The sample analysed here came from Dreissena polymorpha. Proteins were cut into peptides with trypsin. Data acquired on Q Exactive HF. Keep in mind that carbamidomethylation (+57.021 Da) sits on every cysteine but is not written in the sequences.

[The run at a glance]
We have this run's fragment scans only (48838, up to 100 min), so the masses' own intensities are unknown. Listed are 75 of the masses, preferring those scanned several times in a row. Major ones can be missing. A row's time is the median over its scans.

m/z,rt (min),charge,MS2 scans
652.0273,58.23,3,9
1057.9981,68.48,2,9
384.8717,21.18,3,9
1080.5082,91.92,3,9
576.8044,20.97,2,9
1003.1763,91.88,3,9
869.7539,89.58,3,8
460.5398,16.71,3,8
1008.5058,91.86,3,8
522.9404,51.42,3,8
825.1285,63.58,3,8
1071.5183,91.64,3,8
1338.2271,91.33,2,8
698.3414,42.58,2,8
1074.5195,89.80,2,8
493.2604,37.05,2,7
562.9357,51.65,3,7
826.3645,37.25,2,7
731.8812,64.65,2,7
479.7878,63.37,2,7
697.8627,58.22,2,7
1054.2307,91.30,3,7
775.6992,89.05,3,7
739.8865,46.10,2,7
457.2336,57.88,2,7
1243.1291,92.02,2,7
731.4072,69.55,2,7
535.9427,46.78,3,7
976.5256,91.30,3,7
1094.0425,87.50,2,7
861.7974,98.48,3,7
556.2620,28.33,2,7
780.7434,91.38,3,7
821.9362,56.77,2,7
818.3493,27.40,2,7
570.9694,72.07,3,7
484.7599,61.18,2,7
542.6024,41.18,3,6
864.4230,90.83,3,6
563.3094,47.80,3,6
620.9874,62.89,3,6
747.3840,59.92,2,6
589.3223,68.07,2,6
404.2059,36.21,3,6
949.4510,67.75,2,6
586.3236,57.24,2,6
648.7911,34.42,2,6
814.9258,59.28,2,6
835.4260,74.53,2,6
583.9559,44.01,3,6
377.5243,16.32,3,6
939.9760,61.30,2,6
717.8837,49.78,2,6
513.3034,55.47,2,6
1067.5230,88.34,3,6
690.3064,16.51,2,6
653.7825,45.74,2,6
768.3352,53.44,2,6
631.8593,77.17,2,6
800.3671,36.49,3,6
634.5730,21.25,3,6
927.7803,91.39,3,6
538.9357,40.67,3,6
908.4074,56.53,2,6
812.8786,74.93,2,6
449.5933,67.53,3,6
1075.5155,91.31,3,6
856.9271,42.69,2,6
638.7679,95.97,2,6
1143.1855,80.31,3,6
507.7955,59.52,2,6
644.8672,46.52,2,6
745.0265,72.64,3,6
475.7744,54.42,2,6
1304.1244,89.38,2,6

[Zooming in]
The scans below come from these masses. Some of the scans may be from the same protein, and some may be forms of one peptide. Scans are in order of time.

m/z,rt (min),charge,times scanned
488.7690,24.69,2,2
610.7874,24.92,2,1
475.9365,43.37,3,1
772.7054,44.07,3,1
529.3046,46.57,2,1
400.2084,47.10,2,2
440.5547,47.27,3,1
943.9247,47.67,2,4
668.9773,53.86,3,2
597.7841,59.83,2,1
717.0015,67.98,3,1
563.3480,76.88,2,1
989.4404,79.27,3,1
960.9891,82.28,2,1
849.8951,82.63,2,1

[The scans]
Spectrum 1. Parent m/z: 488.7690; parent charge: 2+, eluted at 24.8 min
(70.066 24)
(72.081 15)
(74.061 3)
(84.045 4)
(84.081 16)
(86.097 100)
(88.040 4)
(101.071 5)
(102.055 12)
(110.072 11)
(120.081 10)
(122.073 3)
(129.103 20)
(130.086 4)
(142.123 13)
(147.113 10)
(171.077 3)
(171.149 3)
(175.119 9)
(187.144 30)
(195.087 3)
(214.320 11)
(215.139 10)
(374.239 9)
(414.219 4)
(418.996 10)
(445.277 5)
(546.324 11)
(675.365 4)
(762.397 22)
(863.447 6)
Fragment assignments: 86.097 = imm L/I, 187.144 = a2, 762.397 = y7, 129.103 = y1-H2O, 84.081 = imm K-NH3, 102.055 = imm E, 546.324 = y5, 215.139 = b2, 147.113 = y1, 374.239 = y3, 863.447 = y8, 445.277 = y4, 84.045 = imm E-H2O, 130.086 = y1-NH3, 675.365 = y6, 74.061 = imm T
Shortlist:
- ITSETANLK 99%
Protein: Fibrinogen C-terminal domain-containing protein (DPMN_184635, A0A9D4DJI0)

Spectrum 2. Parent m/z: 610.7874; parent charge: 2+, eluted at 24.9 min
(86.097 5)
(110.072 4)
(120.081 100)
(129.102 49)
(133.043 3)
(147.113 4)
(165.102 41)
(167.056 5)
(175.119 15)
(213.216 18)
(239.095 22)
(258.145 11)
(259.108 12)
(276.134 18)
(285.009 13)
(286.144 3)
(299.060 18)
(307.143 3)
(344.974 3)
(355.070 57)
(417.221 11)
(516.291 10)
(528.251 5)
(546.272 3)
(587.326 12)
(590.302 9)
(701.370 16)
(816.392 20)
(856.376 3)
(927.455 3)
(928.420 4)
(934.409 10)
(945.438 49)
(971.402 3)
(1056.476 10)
Fragment assignments: 120.081 = imm F, 945.438 = y8, 816.392 = y7, 276.134 = b2, 701.370 = y6, 175.119 = y1, 259.108 = b2-NH3, 587.326 = y5, 417.221 = y3, 1056.476 = y9-NH3, 516.291 = y4, 528.251 = y9-H2O++, 928.420 = y8-NH3
Shortlist:
- FQEDNAVNQR 99%
Protein: Cadherin (DPMN_007529, A0A9D4MXI7)

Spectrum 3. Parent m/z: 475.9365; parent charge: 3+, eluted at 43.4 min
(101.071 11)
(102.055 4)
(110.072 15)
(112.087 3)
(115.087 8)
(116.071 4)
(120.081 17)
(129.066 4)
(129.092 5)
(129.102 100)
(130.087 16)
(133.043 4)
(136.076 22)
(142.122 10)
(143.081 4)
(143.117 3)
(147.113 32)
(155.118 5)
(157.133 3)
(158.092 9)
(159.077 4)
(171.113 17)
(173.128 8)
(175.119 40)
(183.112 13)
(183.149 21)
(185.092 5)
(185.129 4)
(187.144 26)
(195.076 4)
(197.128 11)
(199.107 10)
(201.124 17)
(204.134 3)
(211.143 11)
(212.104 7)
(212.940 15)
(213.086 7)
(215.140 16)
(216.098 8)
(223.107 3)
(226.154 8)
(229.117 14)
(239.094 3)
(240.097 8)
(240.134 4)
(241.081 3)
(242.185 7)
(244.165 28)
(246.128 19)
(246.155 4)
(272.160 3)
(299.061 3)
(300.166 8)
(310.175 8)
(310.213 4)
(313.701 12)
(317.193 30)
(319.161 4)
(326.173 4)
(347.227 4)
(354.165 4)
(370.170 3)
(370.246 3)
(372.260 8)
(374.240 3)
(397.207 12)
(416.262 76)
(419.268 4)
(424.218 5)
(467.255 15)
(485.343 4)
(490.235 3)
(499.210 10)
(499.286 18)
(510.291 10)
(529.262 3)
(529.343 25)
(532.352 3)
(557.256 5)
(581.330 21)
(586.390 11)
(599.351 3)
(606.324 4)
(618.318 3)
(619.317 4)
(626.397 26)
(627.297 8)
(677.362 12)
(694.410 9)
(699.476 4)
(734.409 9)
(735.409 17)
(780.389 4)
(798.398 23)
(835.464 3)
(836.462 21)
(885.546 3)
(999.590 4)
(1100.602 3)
Fragment assignments: 129.102 = y1-H2O, 147.113 = y1, 244.165 = y2, 201.124 = a2, 130.087 = y1-NH3, 229.117 = b2, 586.390 = y5, 226.154 = y2-H2O, 372.260 = y3, 485.343 = y4, 326.173 = b3, 699.476 = y6, 102.055 = imm E, 999.590 = y9, 599.351 = y11++, 885.546 = y8
Shortlist:
- IDPTNGEITLKPK 90%
Protein: Cadherin (DPMN_007529, A0A9D4MXI7)
Likely co-fragmented peptide: AGLKEPSDPLVAAR [z=3] - 129.066 = b2, 175.119 = y1, 246.155 = y2, 317.193 = y3, 370.246 = b4, 416.262 = y4, 499.286 = b5, 529.343 = y5, 626.397 = y6, 798.398 = b8

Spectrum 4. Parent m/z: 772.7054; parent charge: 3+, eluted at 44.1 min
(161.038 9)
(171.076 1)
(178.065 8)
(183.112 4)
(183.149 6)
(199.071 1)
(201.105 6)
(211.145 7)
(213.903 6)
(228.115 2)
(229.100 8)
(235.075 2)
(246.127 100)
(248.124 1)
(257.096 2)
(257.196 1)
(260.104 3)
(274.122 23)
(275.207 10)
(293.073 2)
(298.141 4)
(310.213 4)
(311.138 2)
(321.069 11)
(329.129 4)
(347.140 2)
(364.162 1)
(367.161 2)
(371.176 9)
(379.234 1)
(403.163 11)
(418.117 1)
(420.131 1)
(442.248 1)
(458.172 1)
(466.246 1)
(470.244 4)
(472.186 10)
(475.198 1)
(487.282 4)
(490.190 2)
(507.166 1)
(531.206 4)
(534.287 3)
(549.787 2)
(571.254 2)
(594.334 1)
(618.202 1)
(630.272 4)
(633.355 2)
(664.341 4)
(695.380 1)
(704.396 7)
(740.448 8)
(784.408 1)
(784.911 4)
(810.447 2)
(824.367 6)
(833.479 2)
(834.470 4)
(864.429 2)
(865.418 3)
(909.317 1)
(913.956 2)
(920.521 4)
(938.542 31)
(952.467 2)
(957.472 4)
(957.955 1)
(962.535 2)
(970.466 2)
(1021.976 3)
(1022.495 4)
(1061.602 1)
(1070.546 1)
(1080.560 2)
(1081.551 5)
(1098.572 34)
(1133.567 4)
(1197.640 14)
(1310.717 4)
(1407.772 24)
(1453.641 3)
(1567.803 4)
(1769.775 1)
Fragment assignments: 246.127 = a2, 1098.572 = y9, 938.542 = y8, 1407.772 = y12, 274.122 = b2, 1197.640 = y10, 321.069 = int. CC, 403.163 = b3, 275.207 = y2, 472.186 = b4-H2O, 371.176 = int. CPL, 740.448 = y6, 704.396 = y12++, 211.145 = int. PL, 183.149 = int. PL-CO, 1081.551 = y9-NH3, 664.341 = int. PTPRPD, 957.472 = y16++, 470.244 = int. CPLV, 329.129 = int. SVC-H2O, 1567.803 = y13, 920.521 = y8-H2O, 1310.717 = y11, 531.206 = int. CCPL, 310.213 = int. PLV, 487.282 = y4, 260.104 = int. VC, 571.254 = b5-H2O, 549.787 = y9++, 293.073 = int. CC-CO, 347.140 = int. SVC, 864.429 = y14++, 1080.560 = y9-H2O, 913.956 = y15++, 490.190 = b4, 784.408 = y13++, 594.334 = int. PRPDK, 909.317 = b7, 507.166 = int. SVCC, 257.196 = y2-H2O, 695.380 = y12-H2O++
Shortlist:
- CIESVCCPLVCPTPRPDKK 99%
Protein: WAP domain-containing protein (DPMN_097760, A0A9D4R4U9)

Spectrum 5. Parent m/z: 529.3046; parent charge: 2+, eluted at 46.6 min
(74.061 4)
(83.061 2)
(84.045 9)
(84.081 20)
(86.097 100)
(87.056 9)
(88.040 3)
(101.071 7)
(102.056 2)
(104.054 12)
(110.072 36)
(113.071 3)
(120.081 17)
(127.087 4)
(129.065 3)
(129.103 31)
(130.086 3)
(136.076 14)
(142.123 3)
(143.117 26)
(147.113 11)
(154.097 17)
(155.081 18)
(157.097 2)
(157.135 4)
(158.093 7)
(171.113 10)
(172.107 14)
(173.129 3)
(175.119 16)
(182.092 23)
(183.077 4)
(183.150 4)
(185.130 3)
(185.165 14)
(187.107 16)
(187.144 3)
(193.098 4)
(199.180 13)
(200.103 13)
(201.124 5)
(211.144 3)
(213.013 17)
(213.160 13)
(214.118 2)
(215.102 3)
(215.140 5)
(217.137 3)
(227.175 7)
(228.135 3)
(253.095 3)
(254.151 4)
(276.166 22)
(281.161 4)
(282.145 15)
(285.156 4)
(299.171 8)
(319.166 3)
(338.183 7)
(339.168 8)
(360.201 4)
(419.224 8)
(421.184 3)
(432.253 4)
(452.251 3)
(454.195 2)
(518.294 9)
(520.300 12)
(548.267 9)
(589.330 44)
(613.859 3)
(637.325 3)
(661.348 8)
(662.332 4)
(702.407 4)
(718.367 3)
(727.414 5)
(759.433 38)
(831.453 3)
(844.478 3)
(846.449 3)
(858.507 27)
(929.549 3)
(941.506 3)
Fragment assignments: 86.097 = imm L/I, 589.330 = y5, 759.433 = y7, 129.103 = int. VG-CO, 858.507 = y8, 143.117 = int. AV-CO, 182.092 = b2-H2O, 276.166 = y2, 175.119 = y1, 282.145 = b3-NH3, 172.107 = a2, 200.103 = b2, 520.300 = precursor-H2O++, 171.113 = int. AV, 518.294 = y4, 84.045 = imm E-H2O, 339.168 = b4-NH3, 299.171 = b3, 338.183 = b4-H2O, 101.071 = a1, 158.093 = y1-NH3, 183.077 = b2-NH3, 702.407 = y6, 281.161 = b3-H2O, 74.061 = imm T, 157.135 = int. IA-CO, 929.549 = y9, 228.135 = int. AVG, 185.130 = int. IA, 452.251 = b5-NH3, 102.056 = imm E, 157.097 = int. VG
Shortlist:
- QAVGIALETR 99%
Protein: 26S proteasome non-ATPase regulatory subunit 1/RPN2 N-terminal domain-containing protein (DPMN_138149, A0A9D4G390)

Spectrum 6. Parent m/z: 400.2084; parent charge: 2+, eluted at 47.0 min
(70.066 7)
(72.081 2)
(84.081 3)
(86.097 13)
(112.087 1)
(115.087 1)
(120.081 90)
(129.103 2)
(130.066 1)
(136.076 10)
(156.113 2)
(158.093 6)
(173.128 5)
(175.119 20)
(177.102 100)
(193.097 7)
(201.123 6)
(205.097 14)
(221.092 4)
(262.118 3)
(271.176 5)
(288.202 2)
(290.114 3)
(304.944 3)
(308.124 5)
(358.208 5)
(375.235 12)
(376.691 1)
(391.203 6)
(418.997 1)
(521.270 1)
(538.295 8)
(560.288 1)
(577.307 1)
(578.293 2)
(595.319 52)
Fragment assignments: 177.102 = a2, 120.081 = imm F, 595.319 = y5, 175.119 = y1, 205.097 = b2, 86.097 = imm L/I, 375.235 = y3, 136.076 = imm Y, 538.295 = y4, 193.097 = int. GY-CO, 158.093 = y1-NH3, 391.203 = precursor-H2O++, 201.123 = int. SL, 271.176 = y2-NH3, 308.124 = int. GYS, 173.128 = int. SL-CO, 358.208 = y3-NH3, 221.092 = int. GY, 262.118 = b3, 290.114 = int. GYS-H2O, 578.293 = y5-NH3, 288.202 = y2, 521.270 = y4-NH3, 577.307 = y5-H2O, 112.087 = imm R-NH3
Shortlist:
- GFGYSLR 99%
Protein: Fibrinogen C-terminal domain-containing protein (DPMN_129865, A0A9D4H1Y3)

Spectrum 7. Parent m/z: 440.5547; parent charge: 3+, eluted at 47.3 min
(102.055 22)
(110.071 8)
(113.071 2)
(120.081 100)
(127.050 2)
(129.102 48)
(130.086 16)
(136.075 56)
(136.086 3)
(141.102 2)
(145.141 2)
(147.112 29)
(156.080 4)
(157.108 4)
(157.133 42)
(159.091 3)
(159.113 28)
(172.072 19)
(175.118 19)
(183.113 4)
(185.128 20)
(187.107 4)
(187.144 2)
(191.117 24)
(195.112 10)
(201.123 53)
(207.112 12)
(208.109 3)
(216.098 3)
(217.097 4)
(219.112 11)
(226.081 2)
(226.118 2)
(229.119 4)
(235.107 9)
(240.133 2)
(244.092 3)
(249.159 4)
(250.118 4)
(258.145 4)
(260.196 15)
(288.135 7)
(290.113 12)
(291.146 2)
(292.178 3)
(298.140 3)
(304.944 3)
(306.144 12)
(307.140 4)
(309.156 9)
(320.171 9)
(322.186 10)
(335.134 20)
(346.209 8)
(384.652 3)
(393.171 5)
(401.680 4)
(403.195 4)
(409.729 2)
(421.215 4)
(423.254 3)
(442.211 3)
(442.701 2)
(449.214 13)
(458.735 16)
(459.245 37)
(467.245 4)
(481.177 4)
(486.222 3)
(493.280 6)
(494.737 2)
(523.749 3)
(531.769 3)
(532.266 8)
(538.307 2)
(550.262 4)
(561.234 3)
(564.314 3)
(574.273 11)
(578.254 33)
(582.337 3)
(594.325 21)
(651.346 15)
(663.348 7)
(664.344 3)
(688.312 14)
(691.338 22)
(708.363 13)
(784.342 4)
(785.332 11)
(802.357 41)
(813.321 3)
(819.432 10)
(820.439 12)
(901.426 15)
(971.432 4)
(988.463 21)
Fragment assignments: 120.081 = imm F, 157.133 = a2, 802.357 = y6, 459.245 = y3, 988.463 = y8, 185.128 = b2, 175.118 = y1, 901.426 = y7, 688.312 = y5, 306.144 = int. AFS, 785.332 = y6-NH3, 574.273 = y4, 322.186 = y2, 110.071 = imm H, 288.135 = int. AFS-H2O, 393.171 = y6-NH3++, 401.680 = y6++, 157.108 = y1-H2O, 481.177 = int. NNDH, 971.432 = y8-NH3, 784.342 = y6-H2O, 486.222 = y8-NH3++, 494.737 = y8++, 442.701 = y7-NH3++
Shortlist:
- IAFSVNNDHFR 99%
Protein: Cadherin (DPMN_007529, A0A9D4MXI7)

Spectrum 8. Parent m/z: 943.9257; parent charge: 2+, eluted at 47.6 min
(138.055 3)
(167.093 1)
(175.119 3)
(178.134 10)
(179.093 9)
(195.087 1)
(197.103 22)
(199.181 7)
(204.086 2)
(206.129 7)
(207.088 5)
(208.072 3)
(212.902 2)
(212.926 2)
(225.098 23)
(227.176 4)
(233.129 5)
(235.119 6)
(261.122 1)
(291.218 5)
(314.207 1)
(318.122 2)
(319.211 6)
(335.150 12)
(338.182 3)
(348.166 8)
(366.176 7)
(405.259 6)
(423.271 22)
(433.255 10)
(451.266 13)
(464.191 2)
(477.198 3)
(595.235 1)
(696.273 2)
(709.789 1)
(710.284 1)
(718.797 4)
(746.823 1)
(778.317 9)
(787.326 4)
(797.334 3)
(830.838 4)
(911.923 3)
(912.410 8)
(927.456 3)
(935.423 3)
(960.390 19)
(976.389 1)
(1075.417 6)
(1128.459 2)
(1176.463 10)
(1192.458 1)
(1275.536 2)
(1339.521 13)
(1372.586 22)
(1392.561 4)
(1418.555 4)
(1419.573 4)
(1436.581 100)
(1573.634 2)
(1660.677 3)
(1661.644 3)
Fragment assignments: 1436.581 = y11, 225.098 = int. SH, 197.103 = int. SH-CO, 423.271 = a4, 960.390 = y7, 451.266 = b4, 1339.521 = y10, 335.150 = y2, 1176.463 = y9, 433.255 = b4-H2O, 778.317 = y12-H2O++, 199.181 = a2, 1075.417 = y8, 235.119 = int. HP, 233.129 = int. PY-CO, 207.088 = int. SH-H2O, 718.797 = y11++, 1419.573 = y11-NH3, 830.838 = y13++, 1418.555 = y11-H2O, 787.326 = y12++, 227.176 = b2, 338.182 = int. ISH, 1660.677 = y13, 477.198 = int. PYTD, 797.334 = y6, 927.456 = b8, 175.119 = y1, 935.423 = precursor-NH3++, 318.122 = y2-NH3, 1573.634 = y12, 696.273 = y5, 464.191 = y3, 595.235 = y4, 261.122 = int. PY, 314.207 = b3, 710.284 = y11-NH3++, 709.789 = y11-H2O++
Shortlist:
- LISHPYTDYTTMECR 75%
- none of these 25%

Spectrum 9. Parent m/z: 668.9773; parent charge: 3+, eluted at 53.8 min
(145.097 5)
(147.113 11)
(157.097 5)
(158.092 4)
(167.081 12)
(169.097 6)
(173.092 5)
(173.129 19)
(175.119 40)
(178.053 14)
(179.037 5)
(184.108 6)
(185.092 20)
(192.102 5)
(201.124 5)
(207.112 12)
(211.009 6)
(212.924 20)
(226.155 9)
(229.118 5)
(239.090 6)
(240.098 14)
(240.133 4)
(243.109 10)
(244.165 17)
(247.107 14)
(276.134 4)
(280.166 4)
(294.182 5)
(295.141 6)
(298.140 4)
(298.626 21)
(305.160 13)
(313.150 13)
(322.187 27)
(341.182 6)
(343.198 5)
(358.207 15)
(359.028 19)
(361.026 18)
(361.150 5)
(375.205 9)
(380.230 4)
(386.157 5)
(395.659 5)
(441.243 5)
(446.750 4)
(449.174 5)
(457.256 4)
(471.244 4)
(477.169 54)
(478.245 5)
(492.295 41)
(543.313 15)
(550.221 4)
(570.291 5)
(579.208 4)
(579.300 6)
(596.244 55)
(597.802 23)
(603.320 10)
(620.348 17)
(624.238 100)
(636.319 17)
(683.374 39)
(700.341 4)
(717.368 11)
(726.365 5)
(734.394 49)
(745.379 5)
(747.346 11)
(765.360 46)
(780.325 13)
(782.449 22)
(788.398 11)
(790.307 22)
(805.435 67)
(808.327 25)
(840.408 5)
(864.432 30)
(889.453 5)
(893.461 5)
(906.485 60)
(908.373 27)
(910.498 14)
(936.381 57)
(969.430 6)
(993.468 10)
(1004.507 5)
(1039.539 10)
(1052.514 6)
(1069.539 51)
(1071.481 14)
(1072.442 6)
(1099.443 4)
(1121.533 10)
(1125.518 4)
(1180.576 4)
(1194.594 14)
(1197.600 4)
Fragment assignments: 624.238 = b4, 805.435 = y7, 906.485 = y8, 936.381 = b7, 596.244 = a4, 477.169 = b3, 1069.539 = y9, 734.394 = y6, 492.295 = y4, 175.119 = y1, 322.187 = y2, 808.327 = b6, 790.307 = b6-H2O, 185.092 = int. PS, 620.348 = y5, 313.150 = int. PSQ, 305.160 = y2-NH3, 780.325 = a6, 167.081 = int. PS-H2O, 788.398 = y7-NH3, 717.368 = y6-NH3, 603.320 = y5-NH3, 243.109 = int. NQ, 295.141 = int. PSQ-H2O, 239.090 = b3++, 1052.514 = y9-NH3, 889.453 = y8-NH3, 145.097 = int. TA-CO, 361.150 = b5++, 395.659 = b6-H2O++, 157.097 = int. PS-CO, 449.174 = a3, 173.092 = int. TA, 1099.443 = b8, 1180.576 = y10-NH3, 550.221 = b8++, 1197.600 = y10, 158.092 = y1-NH3
Shortlist:
- RCCFPSQYTANQGIFR 99%
Protein: Uncharacterized protein (DPMN_110950, A0A9D4QPB3)

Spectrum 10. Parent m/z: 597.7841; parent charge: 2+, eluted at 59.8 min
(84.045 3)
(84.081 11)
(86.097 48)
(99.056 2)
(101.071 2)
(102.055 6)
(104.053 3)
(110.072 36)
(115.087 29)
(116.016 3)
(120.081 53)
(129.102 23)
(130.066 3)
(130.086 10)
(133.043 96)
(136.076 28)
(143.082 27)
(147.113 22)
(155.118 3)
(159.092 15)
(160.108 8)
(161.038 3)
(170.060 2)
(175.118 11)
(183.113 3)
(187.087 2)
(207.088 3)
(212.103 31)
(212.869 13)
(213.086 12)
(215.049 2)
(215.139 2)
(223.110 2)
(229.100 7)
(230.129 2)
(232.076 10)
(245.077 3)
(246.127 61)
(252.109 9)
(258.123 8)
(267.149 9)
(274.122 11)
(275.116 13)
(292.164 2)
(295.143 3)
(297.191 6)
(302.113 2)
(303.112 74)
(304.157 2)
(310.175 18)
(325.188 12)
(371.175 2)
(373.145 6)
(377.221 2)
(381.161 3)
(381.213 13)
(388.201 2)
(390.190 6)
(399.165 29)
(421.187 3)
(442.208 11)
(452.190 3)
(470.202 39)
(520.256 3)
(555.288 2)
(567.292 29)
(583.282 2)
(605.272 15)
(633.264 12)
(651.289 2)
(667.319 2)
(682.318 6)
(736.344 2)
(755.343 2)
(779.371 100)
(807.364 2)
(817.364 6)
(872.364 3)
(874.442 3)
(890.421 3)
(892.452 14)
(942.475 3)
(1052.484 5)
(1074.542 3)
Fragment assignments: 779.371 = y6, 133.043 = imm C(cam), 303.112 = b3, 246.127 = int. CI-CO, 86.097 = imm L/I, 470.202 = int. PDWA, 115.087 = a2, 567.292 = y4, 399.165 = int. PDW, 136.076 = imm Y, 143.082 = b2, 129.102 = y1-H2O, 147.113 = y1, 310.175 = y2, 159.092 = imm W, 892.452 = y7, 381.213 = y3, 275.116 = a3, 213.086 = int. PD, 633.264 = int. PDWAY, 274.122 = int. CI, 84.081 = imm K-NH3, 442.208 = int. ACIP, 232.076 = int. AC, 130.086 = y1-NH3, 258.123 = int. WA, 390.190 = y6++, 682.318 = y5, 1052.484 = y8, 874.442 = y7-H2O, 421.187 = int. WAY, 230.129 = int. WA-CO, 292.164 = y2-H2O, 371.175 = int. CIP, 302.113 = int. DW
Shortlist:
- AACIPDWAYK 99%
Protein: Uncharacterized protein (DPMN_110950, A0A9D4QPB3)

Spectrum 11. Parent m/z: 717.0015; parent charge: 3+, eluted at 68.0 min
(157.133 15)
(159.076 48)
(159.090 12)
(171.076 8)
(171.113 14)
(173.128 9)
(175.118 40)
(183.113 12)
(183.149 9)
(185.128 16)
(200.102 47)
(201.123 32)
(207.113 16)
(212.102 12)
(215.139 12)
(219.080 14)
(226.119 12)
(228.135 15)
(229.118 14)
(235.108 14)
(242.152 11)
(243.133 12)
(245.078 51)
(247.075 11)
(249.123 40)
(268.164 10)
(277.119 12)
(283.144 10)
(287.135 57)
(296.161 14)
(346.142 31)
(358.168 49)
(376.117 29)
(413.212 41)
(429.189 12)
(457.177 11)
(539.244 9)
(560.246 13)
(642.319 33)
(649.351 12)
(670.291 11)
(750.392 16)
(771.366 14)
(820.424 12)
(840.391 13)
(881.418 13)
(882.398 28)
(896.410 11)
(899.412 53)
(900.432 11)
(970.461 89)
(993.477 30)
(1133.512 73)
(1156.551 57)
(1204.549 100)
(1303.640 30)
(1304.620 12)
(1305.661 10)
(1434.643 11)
Fragment assignments: 1204.549 = y10, 970.461 = y8, 1133.512 = y9, 287.135 = b3, 899.412 = y7, 358.168 = b4, 159.076 = b2, 200.102 = int. AQ, 413.212 = y3, 642.319 = y5, 346.142 = int. DMV, 1303.640 = y11, 376.117 = int. EDM, 882.398 = y7-NH3, 185.128 = int. AI, 207.113 = y3++, 157.133 = int. AI-CO, 171.113 = int. VA, 771.366 = y6, 235.108 = int. AY, 219.080 = int. DM-CO, 881.418 = y7-H2O, 215.139 = int. IE-CO, 243.133 = int. IE, 896.410 = y15++, 247.075 = int. DM, 1434.643 = y12
Shortlist:
- SAQAIEDMVAYAQETQHEK 99%
Protein: 26S proteasome non-ATPase regulatory subunit 1/RPN2 N-terminal domain-containing protein (DPMN_138149, A0A9D4G390)

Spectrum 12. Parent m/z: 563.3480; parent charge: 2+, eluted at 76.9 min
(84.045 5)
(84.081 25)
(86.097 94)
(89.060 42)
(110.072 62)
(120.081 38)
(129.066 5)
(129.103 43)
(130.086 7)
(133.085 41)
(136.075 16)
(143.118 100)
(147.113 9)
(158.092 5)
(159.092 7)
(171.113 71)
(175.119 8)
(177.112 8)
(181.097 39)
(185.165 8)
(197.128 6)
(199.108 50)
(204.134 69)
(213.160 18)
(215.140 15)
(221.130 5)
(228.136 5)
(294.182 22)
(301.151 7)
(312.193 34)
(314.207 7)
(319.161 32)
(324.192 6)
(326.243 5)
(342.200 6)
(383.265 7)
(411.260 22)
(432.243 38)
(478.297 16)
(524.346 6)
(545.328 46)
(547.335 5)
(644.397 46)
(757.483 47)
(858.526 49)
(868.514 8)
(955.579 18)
Fragment assignments: 143.118 = a2, 86.097 = imm L/I, 171.113 = b2, 204.134 = y2, 199.108 = int. PT, 858.526 = y8, 757.483 = y7, 644.397 = y6, 545.328 = y5, 129.103 = y1-H2O, 181.097 = int. PT-H2O, 432.243 = y4, 312.193 = int. IPT, 319.161 = y3, 84.081 = imm K-NH3, 294.182 = int. IPT-H2O, 411.260 = int. PTLV, 213.160 = int. LV, 955.579 = y9, 478.297 = y9++, 215.140 = int. TL, 147.113 = y1, 185.165 = int. LV-CO, 314.207 = int. TLV, 130.086 = y1-NH3, 301.151 = y3-H2O, 524.346 = int. PTLVI, 342.200 = int. ILD, 197.128 = int. TL-H2O, 326.243 = int. LVI
Shortlist:
- GIPTLVILDGK 99%
Protein: protein-disulfide reductase (DPMN_024471, A0A9D4RAY4)

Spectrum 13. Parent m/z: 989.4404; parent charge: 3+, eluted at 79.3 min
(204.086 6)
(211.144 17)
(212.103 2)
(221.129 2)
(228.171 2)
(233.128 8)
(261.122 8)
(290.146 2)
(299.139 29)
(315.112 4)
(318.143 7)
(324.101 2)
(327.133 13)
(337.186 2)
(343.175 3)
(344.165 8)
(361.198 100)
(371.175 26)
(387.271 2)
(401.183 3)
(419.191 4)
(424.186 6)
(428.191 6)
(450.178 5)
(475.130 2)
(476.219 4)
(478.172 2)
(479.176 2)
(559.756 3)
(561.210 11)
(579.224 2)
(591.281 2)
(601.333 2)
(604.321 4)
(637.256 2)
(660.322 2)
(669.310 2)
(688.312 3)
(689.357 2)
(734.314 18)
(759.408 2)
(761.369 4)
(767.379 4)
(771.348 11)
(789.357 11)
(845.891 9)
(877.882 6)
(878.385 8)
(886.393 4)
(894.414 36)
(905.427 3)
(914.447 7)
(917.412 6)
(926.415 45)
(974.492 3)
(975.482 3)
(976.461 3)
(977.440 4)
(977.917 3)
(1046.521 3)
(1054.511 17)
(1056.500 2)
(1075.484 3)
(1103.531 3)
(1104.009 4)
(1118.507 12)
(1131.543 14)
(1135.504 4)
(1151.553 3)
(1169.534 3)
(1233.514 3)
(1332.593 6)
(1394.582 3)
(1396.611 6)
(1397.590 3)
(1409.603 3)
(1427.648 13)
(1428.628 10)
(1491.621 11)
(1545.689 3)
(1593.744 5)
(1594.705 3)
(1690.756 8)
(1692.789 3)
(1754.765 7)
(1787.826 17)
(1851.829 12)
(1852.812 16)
Fragment assignments: 361.198 = y2, 926.415 = y15++, 894.414 = y15-CH4SO++, 299.139 = a2, 371.175 = int. PLC, 1054.511 = y8-CH4SO, 1787.826 = y15-CH4SO, 327.133 = b2, 1118.507 = y8, 1851.829 = y15, 845.891 = y14-CH4SO++, 1690.756 = y14-CH4SO, 878.385 = y14++ 13C, 344.165 = y2-NH3, 318.143 = int. GPY, 914.447 = y6, 1754.765 = y14, 1396.611 = y10, 917.412 = y15-H2O++, 1332.593 = y10-CH4SO, 424.186 = b3, 877.882 = y14++, 476.219 = y3, 1135.504 = y19++, 315.112 = int. CGP, 419.191 = int. GPYT, 604.321 = y4, 767.379 = y5, 688.312 = int. PLCGPY, 1169.534 = y9-CH4SO, 1233.514 = y9, 559.756 = y8++, 478.172 = int. CGPY, 637.256 = int. PGGFYD, 212.103 = int. PGG
Shortlist:
- YYPLCGPYTPPGGFYDGM(ox)FYKDWR 99%
Protein: Fibrinogen C-terminal domain-containing protein (DPMN_129865, A0A9D4H1Y3)

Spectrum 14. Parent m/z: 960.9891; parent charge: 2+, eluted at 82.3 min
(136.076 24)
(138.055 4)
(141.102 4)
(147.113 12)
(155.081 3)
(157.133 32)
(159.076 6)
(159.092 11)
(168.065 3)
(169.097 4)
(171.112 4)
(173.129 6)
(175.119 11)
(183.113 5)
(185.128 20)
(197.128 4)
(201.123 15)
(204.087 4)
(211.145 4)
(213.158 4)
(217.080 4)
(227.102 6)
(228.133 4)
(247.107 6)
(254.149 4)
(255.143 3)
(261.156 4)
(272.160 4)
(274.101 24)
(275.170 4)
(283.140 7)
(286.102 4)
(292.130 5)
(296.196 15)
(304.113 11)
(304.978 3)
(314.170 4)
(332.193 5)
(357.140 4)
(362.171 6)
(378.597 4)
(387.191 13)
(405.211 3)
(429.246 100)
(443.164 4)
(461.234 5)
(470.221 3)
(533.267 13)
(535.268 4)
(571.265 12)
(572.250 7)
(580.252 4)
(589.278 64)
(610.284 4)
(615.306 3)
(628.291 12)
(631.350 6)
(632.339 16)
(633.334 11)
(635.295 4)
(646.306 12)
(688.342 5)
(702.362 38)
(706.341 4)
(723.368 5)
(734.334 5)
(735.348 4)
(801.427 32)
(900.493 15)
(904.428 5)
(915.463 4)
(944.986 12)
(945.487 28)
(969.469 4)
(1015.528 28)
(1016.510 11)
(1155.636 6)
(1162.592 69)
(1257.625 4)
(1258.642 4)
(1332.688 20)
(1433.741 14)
Fragment assignments: 429.246 = y5, 1162.592 = y11, 589.278 = b6, 702.362 = y7, 801.427 = y8, 157.133 = a2, 1015.528 = y10, 1332.688 = b13, 185.128 = b2, 900.493 = y9, 201.123 = y2-NH3, 1433.741 = y14, 387.191 = b4, 628.291 = b7-H2O, 147.113 = y1, 571.265 = b6-H2O, 646.306 = b7, 304.113 = int. SDT, 283.140 = int. PGGA, 572.250 = y6-NH3, 362.171 = int. FDV, 159.076 = int. TG, 332.193 = y4, 254.149 = b3-H2O, 213.158 = int. VI, 286.102 = int. SDT-H2O, 272.160 = b3, 217.080 = int. DT, 1258.642 = y12-NH3, 171.112 = int. GI, 314.170 = int. DVV, 275.170 = y3, 470.221 = b5-H2O, 155.081 = int. PG
Shortlist:
- ALSDTTGIFDVVICPGGAK 99%
Protein: DJ-1/PfpI domain-containing protein (DPMN_123634, A0A9D4GQQ4)

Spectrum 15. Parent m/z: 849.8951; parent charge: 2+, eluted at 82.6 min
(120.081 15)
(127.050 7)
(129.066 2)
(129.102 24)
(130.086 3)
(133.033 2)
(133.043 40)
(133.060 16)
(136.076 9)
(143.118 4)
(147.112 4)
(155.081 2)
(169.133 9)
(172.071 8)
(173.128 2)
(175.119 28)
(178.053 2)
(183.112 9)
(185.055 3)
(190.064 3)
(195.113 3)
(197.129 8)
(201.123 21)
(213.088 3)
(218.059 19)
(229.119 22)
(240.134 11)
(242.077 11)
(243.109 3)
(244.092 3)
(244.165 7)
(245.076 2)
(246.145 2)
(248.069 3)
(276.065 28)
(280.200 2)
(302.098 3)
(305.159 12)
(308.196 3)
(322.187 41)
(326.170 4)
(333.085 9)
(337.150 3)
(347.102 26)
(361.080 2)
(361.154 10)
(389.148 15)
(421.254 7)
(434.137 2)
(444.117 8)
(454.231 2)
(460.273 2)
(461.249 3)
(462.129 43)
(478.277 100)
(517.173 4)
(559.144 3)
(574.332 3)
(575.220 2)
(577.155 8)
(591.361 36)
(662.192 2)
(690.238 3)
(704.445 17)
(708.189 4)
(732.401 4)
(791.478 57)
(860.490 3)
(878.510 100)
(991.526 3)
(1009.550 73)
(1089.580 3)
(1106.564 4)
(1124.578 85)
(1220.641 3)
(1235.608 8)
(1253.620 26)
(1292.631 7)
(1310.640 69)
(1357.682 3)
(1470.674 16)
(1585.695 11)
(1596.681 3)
Fragment assignments: -
Shortlist: unidentified

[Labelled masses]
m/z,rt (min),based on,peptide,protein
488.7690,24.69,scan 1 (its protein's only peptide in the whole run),ITSETANLK,Fibrinogen C-terminal domain-containing protein (A0A9D4DJI0) (rests on one peptide)
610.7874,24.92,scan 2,FQEDNAVNQR,Cadherin (A0A9D4MXI7)
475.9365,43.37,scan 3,IDPTNGEITLKPK,Cadherin (A0A9D4MXI7)
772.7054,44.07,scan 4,CIESVCCPLVCPTPRPDKK,WAP domain-containing protein (A0A9D4R4U9)
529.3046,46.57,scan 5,QAVGIALETR,26S proteasome non-ATPase regulatory subunit 1/RPN2 N-terminal domain-containing protein (A0A9D4G390)
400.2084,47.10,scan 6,GFGYSLR,Fibrinogen C-terminal domain-containing protein (A0A9D4H1Y3)
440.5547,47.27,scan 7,IAFSVNNDHFR,Cadherin (A0A9D4MXI7)
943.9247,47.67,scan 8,LISHPYTDYTTMECR (uncertain),-
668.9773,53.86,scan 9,RCCFPSQYTANQGIFR,Uncharacterized protein (A0A9D4QPB3)
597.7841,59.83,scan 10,AACIPDWAYK,Uncharacterized protein (A0A9D4QPB3)
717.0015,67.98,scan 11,SAQAIEDMVAYAQETQHEK,26S proteasome non-ATPase regulatory subunit 1/RPN2 N-terminal domain-containing protein (A0A9D4G390)
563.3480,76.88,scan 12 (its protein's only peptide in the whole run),GIPTLVILDGK,protein-disulfide reductase (A0A9D4RAY4) (rests on one peptide)
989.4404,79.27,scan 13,YYPLCGPYTPPGGFYDGM(ox)FYKDWR,Fibrinogen C-terminal domain-containing protein (A0A9D4H1Y3)
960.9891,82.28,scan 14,ALSDTTGIFDVVICPGGAK,DJ-1/PfpI domain-containing protein (A0A9D4GQQ4)
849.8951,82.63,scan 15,no label,-

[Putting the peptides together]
- Scans 2, 3 and 7: 3 peptides of Cadherin (DPMN_007529, A0A9D4MXI7). These scans cover residues 409-418, 550-560 and 1902-1914 of its 2663 residues.
- Scans 5 and 11: 2 peptides of 26S proteasome non-ATPase regulatory subunit 1/RPN2 N-terminal domain-containing protein (DPMN_138149, A0A9D4G390). These scans cover residues 150-159 and 541-559 of its 622 residues.
- Scans 6 and 13: 2 peptides of Fibrinogen C-terminal domain-containing protein (DPMN_129865, A0A9D4H1Y3). These scans cover residues 228-258 of its 267 residues.
- Scans 9 and 10: 2 peptides of Uncharacterized protein (DPMN_110950, A0A9D4QPB3). These scans cover residues 25-40 and 112-121 of its 199 residues.